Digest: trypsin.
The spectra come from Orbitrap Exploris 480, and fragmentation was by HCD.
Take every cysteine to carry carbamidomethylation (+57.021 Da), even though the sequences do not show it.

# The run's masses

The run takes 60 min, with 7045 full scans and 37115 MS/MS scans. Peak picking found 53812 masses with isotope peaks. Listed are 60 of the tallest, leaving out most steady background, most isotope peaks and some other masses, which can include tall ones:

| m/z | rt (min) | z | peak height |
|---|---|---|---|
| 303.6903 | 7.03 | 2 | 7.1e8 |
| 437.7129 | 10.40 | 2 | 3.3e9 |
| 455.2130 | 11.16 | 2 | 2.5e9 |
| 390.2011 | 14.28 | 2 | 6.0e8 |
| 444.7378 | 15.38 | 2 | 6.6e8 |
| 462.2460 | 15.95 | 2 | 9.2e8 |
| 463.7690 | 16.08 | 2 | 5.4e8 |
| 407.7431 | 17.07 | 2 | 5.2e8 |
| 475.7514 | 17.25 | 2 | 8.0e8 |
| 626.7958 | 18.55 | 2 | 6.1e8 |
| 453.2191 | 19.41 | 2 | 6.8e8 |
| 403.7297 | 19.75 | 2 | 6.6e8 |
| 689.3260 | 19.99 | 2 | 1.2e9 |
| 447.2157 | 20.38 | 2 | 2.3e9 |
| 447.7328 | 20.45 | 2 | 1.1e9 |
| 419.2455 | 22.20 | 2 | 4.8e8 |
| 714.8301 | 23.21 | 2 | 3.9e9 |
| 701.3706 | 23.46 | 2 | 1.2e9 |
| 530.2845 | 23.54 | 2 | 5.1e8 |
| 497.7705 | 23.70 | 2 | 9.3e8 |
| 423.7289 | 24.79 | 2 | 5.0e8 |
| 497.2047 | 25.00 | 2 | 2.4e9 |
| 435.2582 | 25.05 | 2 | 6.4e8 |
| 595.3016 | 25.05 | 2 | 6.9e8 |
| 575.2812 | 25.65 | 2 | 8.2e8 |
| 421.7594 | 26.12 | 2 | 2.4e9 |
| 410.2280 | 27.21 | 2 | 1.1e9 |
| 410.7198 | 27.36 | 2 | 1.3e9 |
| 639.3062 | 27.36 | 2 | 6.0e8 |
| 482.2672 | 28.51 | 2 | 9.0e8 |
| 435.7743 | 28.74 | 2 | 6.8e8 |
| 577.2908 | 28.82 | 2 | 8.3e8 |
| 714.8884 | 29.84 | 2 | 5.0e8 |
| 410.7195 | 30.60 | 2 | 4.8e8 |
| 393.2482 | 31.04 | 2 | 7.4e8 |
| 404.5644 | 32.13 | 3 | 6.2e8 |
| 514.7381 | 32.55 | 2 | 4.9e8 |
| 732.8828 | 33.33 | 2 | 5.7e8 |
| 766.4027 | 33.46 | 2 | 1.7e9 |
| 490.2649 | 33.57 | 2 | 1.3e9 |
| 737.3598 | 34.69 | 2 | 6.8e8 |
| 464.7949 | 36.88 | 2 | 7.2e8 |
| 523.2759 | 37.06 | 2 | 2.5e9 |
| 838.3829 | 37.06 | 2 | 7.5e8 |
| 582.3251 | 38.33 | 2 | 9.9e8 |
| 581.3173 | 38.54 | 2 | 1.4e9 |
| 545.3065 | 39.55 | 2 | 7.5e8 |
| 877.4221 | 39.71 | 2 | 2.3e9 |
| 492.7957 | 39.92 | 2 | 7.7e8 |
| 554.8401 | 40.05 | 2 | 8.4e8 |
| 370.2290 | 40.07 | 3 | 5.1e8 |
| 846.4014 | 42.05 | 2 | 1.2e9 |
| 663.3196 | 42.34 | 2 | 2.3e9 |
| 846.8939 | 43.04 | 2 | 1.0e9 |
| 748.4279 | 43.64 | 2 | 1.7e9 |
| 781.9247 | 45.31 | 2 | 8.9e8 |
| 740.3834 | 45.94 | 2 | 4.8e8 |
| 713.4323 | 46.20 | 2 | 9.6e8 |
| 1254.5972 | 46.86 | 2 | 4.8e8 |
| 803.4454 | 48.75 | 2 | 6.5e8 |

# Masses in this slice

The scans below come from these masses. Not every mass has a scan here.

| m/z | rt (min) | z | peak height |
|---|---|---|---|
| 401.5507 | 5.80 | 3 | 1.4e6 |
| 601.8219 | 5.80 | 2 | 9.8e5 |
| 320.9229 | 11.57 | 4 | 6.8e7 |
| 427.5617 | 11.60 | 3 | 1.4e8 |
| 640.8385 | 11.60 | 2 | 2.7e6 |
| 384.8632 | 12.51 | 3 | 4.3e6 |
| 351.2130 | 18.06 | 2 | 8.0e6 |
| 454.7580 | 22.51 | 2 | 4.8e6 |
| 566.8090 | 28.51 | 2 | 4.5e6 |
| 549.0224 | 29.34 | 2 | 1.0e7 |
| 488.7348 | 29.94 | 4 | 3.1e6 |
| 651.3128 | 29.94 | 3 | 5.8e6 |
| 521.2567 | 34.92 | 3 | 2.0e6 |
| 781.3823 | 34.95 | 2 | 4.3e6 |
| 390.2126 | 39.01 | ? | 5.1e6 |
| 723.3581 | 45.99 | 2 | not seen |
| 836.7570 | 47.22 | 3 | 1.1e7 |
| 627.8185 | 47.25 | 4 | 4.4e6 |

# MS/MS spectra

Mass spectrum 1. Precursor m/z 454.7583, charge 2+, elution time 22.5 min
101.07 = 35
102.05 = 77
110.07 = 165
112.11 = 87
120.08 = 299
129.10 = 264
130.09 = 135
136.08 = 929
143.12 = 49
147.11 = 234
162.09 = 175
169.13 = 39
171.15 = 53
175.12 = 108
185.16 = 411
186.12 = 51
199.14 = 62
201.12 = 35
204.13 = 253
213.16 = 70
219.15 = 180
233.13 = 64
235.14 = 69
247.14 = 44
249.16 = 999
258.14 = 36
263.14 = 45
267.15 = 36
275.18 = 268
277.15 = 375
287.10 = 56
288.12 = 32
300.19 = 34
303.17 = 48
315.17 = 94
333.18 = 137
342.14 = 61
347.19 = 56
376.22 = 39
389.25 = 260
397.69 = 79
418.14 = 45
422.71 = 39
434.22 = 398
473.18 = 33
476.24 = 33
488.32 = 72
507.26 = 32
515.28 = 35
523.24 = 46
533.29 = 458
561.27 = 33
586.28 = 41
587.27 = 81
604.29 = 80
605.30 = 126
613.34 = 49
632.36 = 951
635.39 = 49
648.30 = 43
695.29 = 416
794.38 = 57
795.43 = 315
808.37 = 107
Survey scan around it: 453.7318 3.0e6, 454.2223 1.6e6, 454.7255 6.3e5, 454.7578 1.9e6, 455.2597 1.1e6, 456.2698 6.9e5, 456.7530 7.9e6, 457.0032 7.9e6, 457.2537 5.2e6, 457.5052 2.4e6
Assigned peaks:
y1: 147.11
y2: 204.13
y3: 333.18
y4: 434.22
y5: 533.29
y5++: 267.15
y6: 632.36
y7: 795.43
b2: 277.15
b3: 376.22
y1-H2O: 129.10
y1-NH3: 130.09
y2-H2O: 186.12
y3-H2O: 315.17
y5-H2O: 515.28
y5-H2O++: 258.14
a2: 249.16
int. VV-CO: 171.15
int. VV: 199.14
int. VT: 201.12
int. YV-CO: 235.14
int. YV: 263.14
int. TEG: 288.12
int. VVT: 300.19
imm E: 102.05
imm Y: 136.08
Match: LYVVTEGK - 99%

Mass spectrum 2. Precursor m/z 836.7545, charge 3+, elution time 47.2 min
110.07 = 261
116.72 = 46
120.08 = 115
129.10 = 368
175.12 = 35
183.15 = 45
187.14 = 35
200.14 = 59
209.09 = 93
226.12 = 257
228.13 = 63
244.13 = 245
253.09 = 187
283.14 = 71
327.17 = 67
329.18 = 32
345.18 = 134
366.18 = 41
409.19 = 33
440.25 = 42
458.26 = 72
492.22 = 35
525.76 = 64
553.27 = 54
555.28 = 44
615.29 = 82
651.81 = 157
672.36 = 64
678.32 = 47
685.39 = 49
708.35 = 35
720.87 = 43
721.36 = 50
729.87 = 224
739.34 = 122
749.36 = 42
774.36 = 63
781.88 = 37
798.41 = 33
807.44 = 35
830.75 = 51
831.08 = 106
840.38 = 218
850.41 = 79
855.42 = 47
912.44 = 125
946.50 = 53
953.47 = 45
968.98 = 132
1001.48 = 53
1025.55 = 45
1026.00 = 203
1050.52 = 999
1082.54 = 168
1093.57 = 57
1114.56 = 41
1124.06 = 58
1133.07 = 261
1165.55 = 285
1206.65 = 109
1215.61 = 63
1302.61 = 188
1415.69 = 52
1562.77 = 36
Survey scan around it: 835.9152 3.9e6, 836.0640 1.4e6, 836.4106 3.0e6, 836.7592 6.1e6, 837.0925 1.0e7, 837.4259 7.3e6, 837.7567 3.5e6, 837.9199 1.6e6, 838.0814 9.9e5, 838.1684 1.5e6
Assigned peaks:
y1: 175.12
y4: 553.27
y6: 739.34
y7: 840.38
y8: 953.47
y9: 1050.52
y9++: 525.76
y10: 1165.55
y11: 1302.61
y11++: 651.81
y12: 1415.69
y12++: 708.35
y13: 1562.77
y13++: 781.88
y14++: 855.42
y15++: 912.44
y16++: 968.98
y17++: 1026.00
y18++: 1082.54
y19++: 1133.07
y20+++: 798.41
b2: 244.13
b3: 345.18
b4: 458.26
b6: 685.39
b8: 946.50
b9: 1093.57
b10: 1206.65
b11++: 672.36
b12++: 729.87
b19++: 1124.06
b2-H2O: 226.12
b3-H2O: 327.17
b4-H2O: 440.25
b5-NH3: 555.28
b12-H2O++: 720.87
b12-NH3++: 721.36
precursor-H2O+++: 830.75
precursor-NH3+++: 831.08
int. LN-CO: 200.14
int. LN: 228.13
int. HD: 253.09
int. TLN: 329.18
int. IHD: 366.18
int. NFF: 409.19
imm H: 110.07
imm F: 120.08
Match: DKTLNINFFIHDPITGEQYSR - 99%

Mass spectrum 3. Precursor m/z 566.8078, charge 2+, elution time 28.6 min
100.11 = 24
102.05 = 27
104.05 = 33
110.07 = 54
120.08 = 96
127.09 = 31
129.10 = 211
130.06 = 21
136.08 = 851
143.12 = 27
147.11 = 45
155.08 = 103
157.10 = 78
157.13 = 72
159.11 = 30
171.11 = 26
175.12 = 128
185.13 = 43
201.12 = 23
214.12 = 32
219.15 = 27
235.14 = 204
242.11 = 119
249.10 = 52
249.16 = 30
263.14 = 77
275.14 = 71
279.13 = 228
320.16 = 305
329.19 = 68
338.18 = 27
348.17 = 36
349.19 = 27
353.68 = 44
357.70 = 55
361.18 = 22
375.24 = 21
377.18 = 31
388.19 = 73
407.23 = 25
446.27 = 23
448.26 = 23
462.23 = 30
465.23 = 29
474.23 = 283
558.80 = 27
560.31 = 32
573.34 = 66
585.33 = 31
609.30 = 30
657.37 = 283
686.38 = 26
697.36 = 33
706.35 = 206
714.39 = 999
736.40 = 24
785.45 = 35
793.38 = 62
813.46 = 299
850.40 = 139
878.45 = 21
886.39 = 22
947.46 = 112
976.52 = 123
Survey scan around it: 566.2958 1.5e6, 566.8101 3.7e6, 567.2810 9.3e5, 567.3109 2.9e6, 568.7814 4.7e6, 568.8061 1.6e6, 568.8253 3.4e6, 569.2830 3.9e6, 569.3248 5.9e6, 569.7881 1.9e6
Assigned peaks:
y1: 175.12
y3: 375.24
y4: 446.27
y5: 560.31
y6: 657.37
y6++: 329.19
y7: 714.39
y7++: 357.70
y8: 813.46
y8++: 407.23
y9: 976.52
b2: 157.10
b3: 320.16
y7-NH3: 697.36
y7-NH3++: 349.19
a2: 129.10
int. GP-CO: 127.09
int. GP: 155.08
int. SL: 201.12
int. VY-CO: 235.14
int. VY: 263.14
imm Y: 136.08
Match: GVYVGPNASLR - 99%
Probable second peptide in the scan: LAPGSPFTGER, charge 2, m/z 566.29; its peaks: b2 185.13, y3 361.18, y4 462.23, y5 609.30, y6 706.35, y7 793.38, y8 850.40, y9 947.46

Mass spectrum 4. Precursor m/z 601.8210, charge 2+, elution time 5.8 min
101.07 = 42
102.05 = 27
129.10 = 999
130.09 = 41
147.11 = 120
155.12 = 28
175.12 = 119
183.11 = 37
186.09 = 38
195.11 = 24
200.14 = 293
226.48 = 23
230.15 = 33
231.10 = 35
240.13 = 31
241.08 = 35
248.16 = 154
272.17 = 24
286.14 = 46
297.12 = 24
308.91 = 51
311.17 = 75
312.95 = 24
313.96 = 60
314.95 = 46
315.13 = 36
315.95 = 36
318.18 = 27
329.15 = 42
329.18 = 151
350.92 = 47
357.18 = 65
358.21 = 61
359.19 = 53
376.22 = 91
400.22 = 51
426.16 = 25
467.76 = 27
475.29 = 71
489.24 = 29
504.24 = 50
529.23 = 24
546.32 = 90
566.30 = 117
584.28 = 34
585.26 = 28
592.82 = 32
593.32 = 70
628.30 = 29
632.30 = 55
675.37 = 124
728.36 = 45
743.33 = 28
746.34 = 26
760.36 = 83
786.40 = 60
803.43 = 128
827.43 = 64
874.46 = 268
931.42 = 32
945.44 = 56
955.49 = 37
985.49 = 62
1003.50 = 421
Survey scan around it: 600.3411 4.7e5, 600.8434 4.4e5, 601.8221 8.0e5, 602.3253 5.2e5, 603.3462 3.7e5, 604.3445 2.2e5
Assigned peaks:
y1: 147.11
y2: 248.16
y3: 376.22
y4: 475.29
y5: 546.32
y6: 675.37
y7: 803.43
y8: 874.46
y9: 1003.50
y10++: 566.30
b2: 200.14
b3: 329.18
b4: 400.22
b7: 728.36
b8: 827.43
b9: 955.49
y1-H2O: 129.10
y1-NH3: 130.09
y2-H2O: 230.15
y3-H2O: 358.21
y3-NH3: 359.19
y7-NH3: 786.40
y9-H2O: 985.49
b2-NH3: 183.11
b3-H2O: 311.17
precursor-H2O++: 592.82
int. EAQ: 329.15
imm Q: 101.07
imm E: 102.05
Match: AKEAQEAVQTK - 99%

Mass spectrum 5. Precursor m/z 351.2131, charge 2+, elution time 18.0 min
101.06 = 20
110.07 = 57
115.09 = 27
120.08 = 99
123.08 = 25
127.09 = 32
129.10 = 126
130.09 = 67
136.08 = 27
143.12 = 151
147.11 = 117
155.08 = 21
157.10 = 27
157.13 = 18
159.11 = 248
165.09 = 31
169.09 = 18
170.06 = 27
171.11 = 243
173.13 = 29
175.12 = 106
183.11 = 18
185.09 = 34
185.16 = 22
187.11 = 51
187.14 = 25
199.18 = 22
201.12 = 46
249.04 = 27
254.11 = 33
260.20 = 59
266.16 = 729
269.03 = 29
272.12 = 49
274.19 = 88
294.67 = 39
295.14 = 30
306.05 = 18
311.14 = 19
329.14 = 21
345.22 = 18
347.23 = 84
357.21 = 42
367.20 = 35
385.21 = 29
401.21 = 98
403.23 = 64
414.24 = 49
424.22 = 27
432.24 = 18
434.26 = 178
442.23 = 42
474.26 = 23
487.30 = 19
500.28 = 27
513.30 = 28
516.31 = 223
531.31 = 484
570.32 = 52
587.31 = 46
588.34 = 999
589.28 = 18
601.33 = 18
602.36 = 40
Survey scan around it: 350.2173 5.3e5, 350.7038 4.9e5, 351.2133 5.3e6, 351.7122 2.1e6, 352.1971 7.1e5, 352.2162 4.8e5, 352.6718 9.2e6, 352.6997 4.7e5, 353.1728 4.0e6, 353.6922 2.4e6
Assigned peaks:
y1: 147.11
y2: 260.20
y3: 347.23
y4: 434.26
y5: 531.31
y5++: 266.16
y6: 588.34
y6++: 294.67
b2: 171.11
b5: 442.23
y1-H2O: 129.10
y1-NH3: 130.09
y5-H2O: 513.30
y6-H2O: 570.32
b5-H2O: 424.22
a2: 143.12
a5: 414.24
int. GP-CO: 127.09
int. GP: 155.08
int. PS-CO: 157.10
int. SL-CO: 173.13
int. SL-H2O: 183.11
int. PS: 185.09
int. SL: 201.12
int. PSS-H2O: 254.11
int. PSS: 272.12
int. GPSS: 329.14
int. PSSL: 385.21
Match: LGPSSLK - 99%

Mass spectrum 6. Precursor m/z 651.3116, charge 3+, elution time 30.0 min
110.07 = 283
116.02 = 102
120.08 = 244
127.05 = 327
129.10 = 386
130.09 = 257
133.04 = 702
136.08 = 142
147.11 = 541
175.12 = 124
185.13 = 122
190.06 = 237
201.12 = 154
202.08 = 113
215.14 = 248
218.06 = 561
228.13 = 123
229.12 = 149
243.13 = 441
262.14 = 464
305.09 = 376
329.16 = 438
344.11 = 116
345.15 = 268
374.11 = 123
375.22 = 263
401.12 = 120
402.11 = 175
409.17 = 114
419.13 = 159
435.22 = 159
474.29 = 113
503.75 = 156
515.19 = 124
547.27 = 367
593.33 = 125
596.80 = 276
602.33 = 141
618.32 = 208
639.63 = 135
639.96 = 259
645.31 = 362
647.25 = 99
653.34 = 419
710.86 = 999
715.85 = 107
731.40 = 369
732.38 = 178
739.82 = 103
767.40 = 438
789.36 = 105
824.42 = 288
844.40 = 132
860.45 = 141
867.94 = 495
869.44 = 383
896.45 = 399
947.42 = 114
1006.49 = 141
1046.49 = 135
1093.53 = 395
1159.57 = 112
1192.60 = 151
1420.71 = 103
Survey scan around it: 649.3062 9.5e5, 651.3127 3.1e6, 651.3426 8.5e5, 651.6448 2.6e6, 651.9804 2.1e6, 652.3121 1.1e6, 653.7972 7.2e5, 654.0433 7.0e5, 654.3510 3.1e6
Assigned peaks:
y1: 147.11
y2: 262.14
y3: 375.22
y4: 474.29
y6: 732.38
y7: 869.44
y7++: 435.22
y8: 1006.49
y8++: 503.75
y9: 1093.53
y9++: 547.27
y10: 1192.60
y10++: 596.80
y11++: 653.34
y12: 1420.71
y12++: 710.86
y13++: 767.40
y14++: 824.42
y15++: 867.94
y16++: 896.45
b2: 218.06
b3: 305.09
b4: 419.13
b6: 647.25
b13++: 739.82
b14++: 789.36
y1-H2O: 129.10
y1-NH3: 130.09
b4-H2O: 401.12
b4-NH3: 402.11
b5-NH3: 515.19
a1: 133.04
a2: 190.06
precursor-H2O+++: 645.31
int. ID-CO: 201.12
int. SN: 202.08
int. NI: 228.13
int. ID: 229.12
imm H: 110.07
Match: CGSNIDLVSHHEEVLDK - 99%

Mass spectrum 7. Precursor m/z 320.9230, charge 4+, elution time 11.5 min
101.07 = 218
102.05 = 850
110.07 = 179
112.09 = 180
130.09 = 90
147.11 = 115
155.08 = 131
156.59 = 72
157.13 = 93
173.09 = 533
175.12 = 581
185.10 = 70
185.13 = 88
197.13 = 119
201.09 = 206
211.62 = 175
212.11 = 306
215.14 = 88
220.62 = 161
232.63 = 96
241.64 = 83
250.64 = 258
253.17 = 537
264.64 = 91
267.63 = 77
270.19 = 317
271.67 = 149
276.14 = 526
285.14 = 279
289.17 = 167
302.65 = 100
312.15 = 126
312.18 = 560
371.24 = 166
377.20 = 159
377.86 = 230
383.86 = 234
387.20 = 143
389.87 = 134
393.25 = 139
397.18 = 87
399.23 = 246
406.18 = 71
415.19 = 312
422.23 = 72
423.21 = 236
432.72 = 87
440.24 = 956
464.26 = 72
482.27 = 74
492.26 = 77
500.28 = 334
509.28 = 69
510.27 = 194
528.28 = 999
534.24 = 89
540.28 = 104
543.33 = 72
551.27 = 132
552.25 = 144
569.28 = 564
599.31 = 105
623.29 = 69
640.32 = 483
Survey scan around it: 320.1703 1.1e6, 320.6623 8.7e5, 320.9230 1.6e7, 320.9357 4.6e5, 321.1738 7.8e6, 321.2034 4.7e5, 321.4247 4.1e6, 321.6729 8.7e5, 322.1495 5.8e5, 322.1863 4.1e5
Assigned peaks:
y1: 175.12
y2: 312.18
y2++: 156.59
y3: 440.24
y3++: 220.62
y4: 569.28
y4++: 285.14
y5: 640.32
y6++: 377.20
y9+++: 389.87
b2: 270.19
b3: 399.23
b4: 528.28
b4++: 264.64
y3-H2O: 422.23
y3-NH3: 423.21
y3-NH3++: 212.11
y4-H2O: 551.27
y4-NH3: 552.25
y4-H2O++: 276.14
y5-NH3: 623.29
y5-NH3++: 312.15
y7-H2O++: 432.72
b2-NH3: 253.17
b4-H2O: 510.27
a3: 371.24
a4: 500.28
int. IA-CO: 157.13
int. AE-CO: 173.09
int. IA: 185.13
int. AE: 201.09
int. REE-H2O: 397.18
int. REE: 415.19
imm Q: 101.07
imm E: 102.05
imm H: 110.07
imm R-NH3: 112.09
Match: LREEIAEQHR - 99%

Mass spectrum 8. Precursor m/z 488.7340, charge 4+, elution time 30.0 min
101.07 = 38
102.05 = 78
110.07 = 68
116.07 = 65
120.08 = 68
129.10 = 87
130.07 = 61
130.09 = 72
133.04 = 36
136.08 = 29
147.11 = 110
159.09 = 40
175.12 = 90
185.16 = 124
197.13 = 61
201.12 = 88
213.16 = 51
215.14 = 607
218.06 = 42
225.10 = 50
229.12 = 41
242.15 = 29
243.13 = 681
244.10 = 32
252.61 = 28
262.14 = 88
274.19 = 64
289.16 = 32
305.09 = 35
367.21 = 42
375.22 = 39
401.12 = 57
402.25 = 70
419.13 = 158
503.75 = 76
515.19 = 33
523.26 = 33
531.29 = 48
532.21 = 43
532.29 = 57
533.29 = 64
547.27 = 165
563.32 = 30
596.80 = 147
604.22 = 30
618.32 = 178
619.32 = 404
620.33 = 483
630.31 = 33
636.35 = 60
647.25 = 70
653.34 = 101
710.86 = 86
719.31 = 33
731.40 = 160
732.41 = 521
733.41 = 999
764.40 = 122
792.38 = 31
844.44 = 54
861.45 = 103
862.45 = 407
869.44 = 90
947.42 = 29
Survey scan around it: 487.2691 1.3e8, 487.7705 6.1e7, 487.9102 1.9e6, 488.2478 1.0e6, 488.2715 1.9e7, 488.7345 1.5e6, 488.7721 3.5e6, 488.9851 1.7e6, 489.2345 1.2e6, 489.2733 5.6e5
The same neutral mass as scan 6, in a different charge state and at about the same time. The peaks in common include scan 6's y2, y3, y7, y8++, y9++, y10++, y11++ and y12++.
Assigned peaks:
y1: 147.11
y2: 262.14
y3: 375.22
y7: 869.44
y8++: 503.75
y9++: 547.27
y10++: 596.80
y11++: 653.34
y12++: 710.86
b2: 218.06
b3: 305.09
b4: 419.13
b6: 647.25
y1-H2O: 129.10
y1-NH3: 130.09
b4-H2O: 401.12
b5-NH3: 515.19
a1: 133.04
imm E: 102.05
imm H: 110.07
Match: CGSNIDLVSHHEEVLDK - 99%

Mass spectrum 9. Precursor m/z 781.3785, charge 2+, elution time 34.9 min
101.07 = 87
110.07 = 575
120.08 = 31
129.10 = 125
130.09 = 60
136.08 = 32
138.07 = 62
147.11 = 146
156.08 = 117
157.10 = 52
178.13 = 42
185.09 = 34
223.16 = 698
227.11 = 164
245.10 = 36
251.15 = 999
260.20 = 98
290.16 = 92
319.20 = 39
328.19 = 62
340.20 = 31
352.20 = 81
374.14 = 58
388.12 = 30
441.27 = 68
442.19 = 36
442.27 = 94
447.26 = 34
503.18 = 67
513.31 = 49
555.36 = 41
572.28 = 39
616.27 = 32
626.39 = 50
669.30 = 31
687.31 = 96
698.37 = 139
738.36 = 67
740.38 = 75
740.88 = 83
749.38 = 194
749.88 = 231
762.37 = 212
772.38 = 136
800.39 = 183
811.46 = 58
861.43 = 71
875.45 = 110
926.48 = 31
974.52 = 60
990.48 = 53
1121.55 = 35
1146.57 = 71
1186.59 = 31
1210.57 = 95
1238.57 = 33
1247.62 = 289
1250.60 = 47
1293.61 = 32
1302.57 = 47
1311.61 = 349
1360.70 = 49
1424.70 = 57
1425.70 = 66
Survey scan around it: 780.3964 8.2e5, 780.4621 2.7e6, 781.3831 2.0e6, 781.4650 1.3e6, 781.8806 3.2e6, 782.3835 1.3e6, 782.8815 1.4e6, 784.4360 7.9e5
Assigned peaks:
y1: 147.11
y2: 260.20
y6: 762.37
y7: 875.45
y8: 990.48
y10: 1210.57
y11: 1311.61
y12: 1424.70
b2: 251.15
b3: 352.20
b5: 572.28
b6: 687.31
b7: 800.39
b11: 1302.57
y1-H2O: 129.10
y1-NH3: 130.09
y6-CH4SO: 698.37
y7-CH4SO: 811.46
y8-CH4SO: 926.48
y10-CH4SO: 1146.57
y11-CH4SO: 1247.62
y11-H2O: 1293.61
y12-CH4SO: 1360.70
b6-H2O: 669.30
b11-CH4SO: 1238.57
a2: 223.16
precursor-CH4SO++: 749.38
precursor-H2O++: 772.38
int. PM[+15.9949]: 245.10
int. PM[+15.9949]E: 374.14
int. PM[+15.9949]EE: 503.18
int. PM[+15.9949]EEL: 616.27
imm H: 110.07
imm Y: 136.08
precursor-CH4SO++ iso1: 749.88
y12 iso1: 1425.70
Match: HLTGYDLPM[+15.9949]EELK - 99%

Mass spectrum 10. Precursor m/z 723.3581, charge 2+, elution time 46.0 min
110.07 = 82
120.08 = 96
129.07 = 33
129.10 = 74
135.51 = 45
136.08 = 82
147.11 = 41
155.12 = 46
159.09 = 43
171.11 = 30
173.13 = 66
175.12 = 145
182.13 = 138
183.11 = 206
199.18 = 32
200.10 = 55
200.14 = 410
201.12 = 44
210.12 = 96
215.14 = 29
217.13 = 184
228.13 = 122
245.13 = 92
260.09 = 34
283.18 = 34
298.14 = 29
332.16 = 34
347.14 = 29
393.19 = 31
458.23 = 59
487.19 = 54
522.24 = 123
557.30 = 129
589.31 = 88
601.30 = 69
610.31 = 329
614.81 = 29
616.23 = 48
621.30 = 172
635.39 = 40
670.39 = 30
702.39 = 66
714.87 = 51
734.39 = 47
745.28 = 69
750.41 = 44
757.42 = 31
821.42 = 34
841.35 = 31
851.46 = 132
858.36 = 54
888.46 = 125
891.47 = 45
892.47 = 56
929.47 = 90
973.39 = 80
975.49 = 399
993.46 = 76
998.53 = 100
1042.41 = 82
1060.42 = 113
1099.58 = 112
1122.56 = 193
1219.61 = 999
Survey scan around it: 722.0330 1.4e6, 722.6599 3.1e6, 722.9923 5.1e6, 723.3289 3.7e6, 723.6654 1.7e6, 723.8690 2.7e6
Assigned peaks:
y1: 175.12
y5: 635.39
y6: 750.41
y7: 851.46
y8: 998.53
y9: 1099.58
b2: 129.07
b3: 200.10
b4: 347.14
y10-H2O++: 614.81
imm F: 120.08
Match: AGAM[+15.9949]TFTDFLVTR - 90%
Probable second peptide in the scan: QVPFSGEIWIDR, charge 2, m/z 723.87; its peaks: b2 228.13, y4 589.31, y5 702.39, y7 888.46, y8 975.49, y9 1122.56, y10 1219.61

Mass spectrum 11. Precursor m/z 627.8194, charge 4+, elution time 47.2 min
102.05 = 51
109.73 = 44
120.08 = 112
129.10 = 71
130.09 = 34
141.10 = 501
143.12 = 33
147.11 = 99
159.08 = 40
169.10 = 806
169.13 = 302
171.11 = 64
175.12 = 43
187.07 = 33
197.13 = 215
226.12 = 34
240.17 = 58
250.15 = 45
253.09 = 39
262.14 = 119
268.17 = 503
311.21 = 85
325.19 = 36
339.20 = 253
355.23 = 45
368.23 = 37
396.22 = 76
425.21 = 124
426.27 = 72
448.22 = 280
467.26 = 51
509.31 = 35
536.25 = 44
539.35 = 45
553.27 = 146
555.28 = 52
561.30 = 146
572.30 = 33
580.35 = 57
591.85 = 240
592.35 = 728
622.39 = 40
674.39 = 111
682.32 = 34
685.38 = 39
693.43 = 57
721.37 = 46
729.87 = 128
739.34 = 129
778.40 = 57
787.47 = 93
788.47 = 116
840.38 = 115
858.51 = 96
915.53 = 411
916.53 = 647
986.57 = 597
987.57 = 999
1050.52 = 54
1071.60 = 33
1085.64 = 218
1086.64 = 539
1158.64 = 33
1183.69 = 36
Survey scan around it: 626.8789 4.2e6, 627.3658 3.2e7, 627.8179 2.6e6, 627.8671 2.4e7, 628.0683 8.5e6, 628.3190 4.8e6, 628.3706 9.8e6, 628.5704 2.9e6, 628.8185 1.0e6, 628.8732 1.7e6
Same neutral mass as scan 2, in a different charge state and at about the same time. Shared peaks include that scan's b6, b12++, y1, y4, y6, y7 and y9.
Assigned peaks:
y1: 175.12
y3: 425.21
y4: 553.27
y5: 682.32
y6: 739.34
y7: 840.38
y9: 1050.52
b5: 572.30
b6: 685.38
b12++: 729.87
b13++: 778.40
y4-NH3: 536.25
b2-H2O: 226.12
b5-NH3: 555.28
imm E: 102.05
imm F: 120.08
Match: DKTLNINFFIHDPITGEQYSR - 90%
Probable second peptide in the scan: APVAGALLIWDK, charge 2, m/z 627.37; its peaks: y1 147.11, b2 169.10, y2 262.14, b3 268.17, b4 339.20, b5 396.22, y3 448.22, b6 467.26, y4 561.30, b7 580.35, y5 674.39, b8 693.43, y6 787.47, y7 858.51, y8 915.53, y9 986.57, y10 1085.64

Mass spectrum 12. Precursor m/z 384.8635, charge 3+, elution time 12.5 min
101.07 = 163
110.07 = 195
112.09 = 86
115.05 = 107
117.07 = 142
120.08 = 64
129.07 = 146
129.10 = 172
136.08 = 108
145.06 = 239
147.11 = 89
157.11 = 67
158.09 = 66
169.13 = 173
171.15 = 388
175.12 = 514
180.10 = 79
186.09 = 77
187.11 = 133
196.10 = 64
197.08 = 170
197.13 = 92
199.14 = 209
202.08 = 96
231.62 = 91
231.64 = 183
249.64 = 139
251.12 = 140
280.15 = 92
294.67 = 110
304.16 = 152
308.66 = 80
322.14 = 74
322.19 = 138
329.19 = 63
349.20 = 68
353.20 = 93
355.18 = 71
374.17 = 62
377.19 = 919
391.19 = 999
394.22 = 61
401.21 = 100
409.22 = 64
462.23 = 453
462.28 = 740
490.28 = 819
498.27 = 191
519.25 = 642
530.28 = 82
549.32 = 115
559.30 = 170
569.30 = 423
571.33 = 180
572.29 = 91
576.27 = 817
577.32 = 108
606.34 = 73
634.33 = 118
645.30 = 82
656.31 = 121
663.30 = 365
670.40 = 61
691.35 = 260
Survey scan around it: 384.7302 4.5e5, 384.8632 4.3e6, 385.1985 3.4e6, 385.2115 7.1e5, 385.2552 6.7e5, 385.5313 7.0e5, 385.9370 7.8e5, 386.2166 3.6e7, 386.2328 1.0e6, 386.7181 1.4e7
Assigned peaks:
y1: 175.12
y2: 304.16
y3: 391.19
y3++: 196.10
y4: 462.23
y4++: 231.62
y5: 519.25
y6: 576.27
y7: 663.30
b3: 377.19
b4: 490.28
b6: 634.33
b7: 691.35
y1-H2O: 157.11
y1-NH3: 158.09
y3-NH3: 374.17
y5-H2O++: 251.12
y7-H2O: 645.30
b5-H2O: 559.30
b5-H2O++: 280.15
b6-H2O++: 308.66
a3: 349.20
a4: 462.28
a6: 606.34
int. GA-CO: 101.07
int. GG: 115.05
int. SG-CO: 117.07
int. GA: 129.07
int. SG: 145.06
int. GGA: 186.09
int. SGG: 202.08
imm R-NH3: 112.09
imm Y: 136.08
Match: RYGISGGASER - 99%

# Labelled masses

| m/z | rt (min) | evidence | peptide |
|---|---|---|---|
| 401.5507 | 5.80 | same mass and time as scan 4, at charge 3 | AKEAQEAVQTK |
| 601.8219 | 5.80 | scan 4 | AKEAQEAVQTK |
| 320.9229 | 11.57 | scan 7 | LREEIAEQHR |
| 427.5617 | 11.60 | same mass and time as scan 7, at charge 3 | LREEIAEQHR |
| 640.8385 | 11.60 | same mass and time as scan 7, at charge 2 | LREEIAEQHR |
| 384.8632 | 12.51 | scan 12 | RYGISGGASER |
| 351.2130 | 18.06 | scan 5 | LGPSSLK |
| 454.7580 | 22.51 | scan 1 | LYVVTEGK |
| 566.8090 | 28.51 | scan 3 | GVYVGPNASLR |
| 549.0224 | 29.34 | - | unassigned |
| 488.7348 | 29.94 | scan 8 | CGSNIDLVSHHEEVLDK |
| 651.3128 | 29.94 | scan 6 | CGSNIDLVSHHEEVLDK |
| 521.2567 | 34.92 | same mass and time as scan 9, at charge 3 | HLTGYDLPM[+15.9949]EELK |
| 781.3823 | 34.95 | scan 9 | HLTGYDLPM[+15.9949]EELK |
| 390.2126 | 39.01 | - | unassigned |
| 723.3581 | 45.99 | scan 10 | AGAM[+15.9949]TFTDFLVTR |
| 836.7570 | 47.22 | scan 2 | DKTLNINFFIHDPITGEQYSR |
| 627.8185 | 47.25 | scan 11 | DKTLNINFFIHDPITGEQYSR |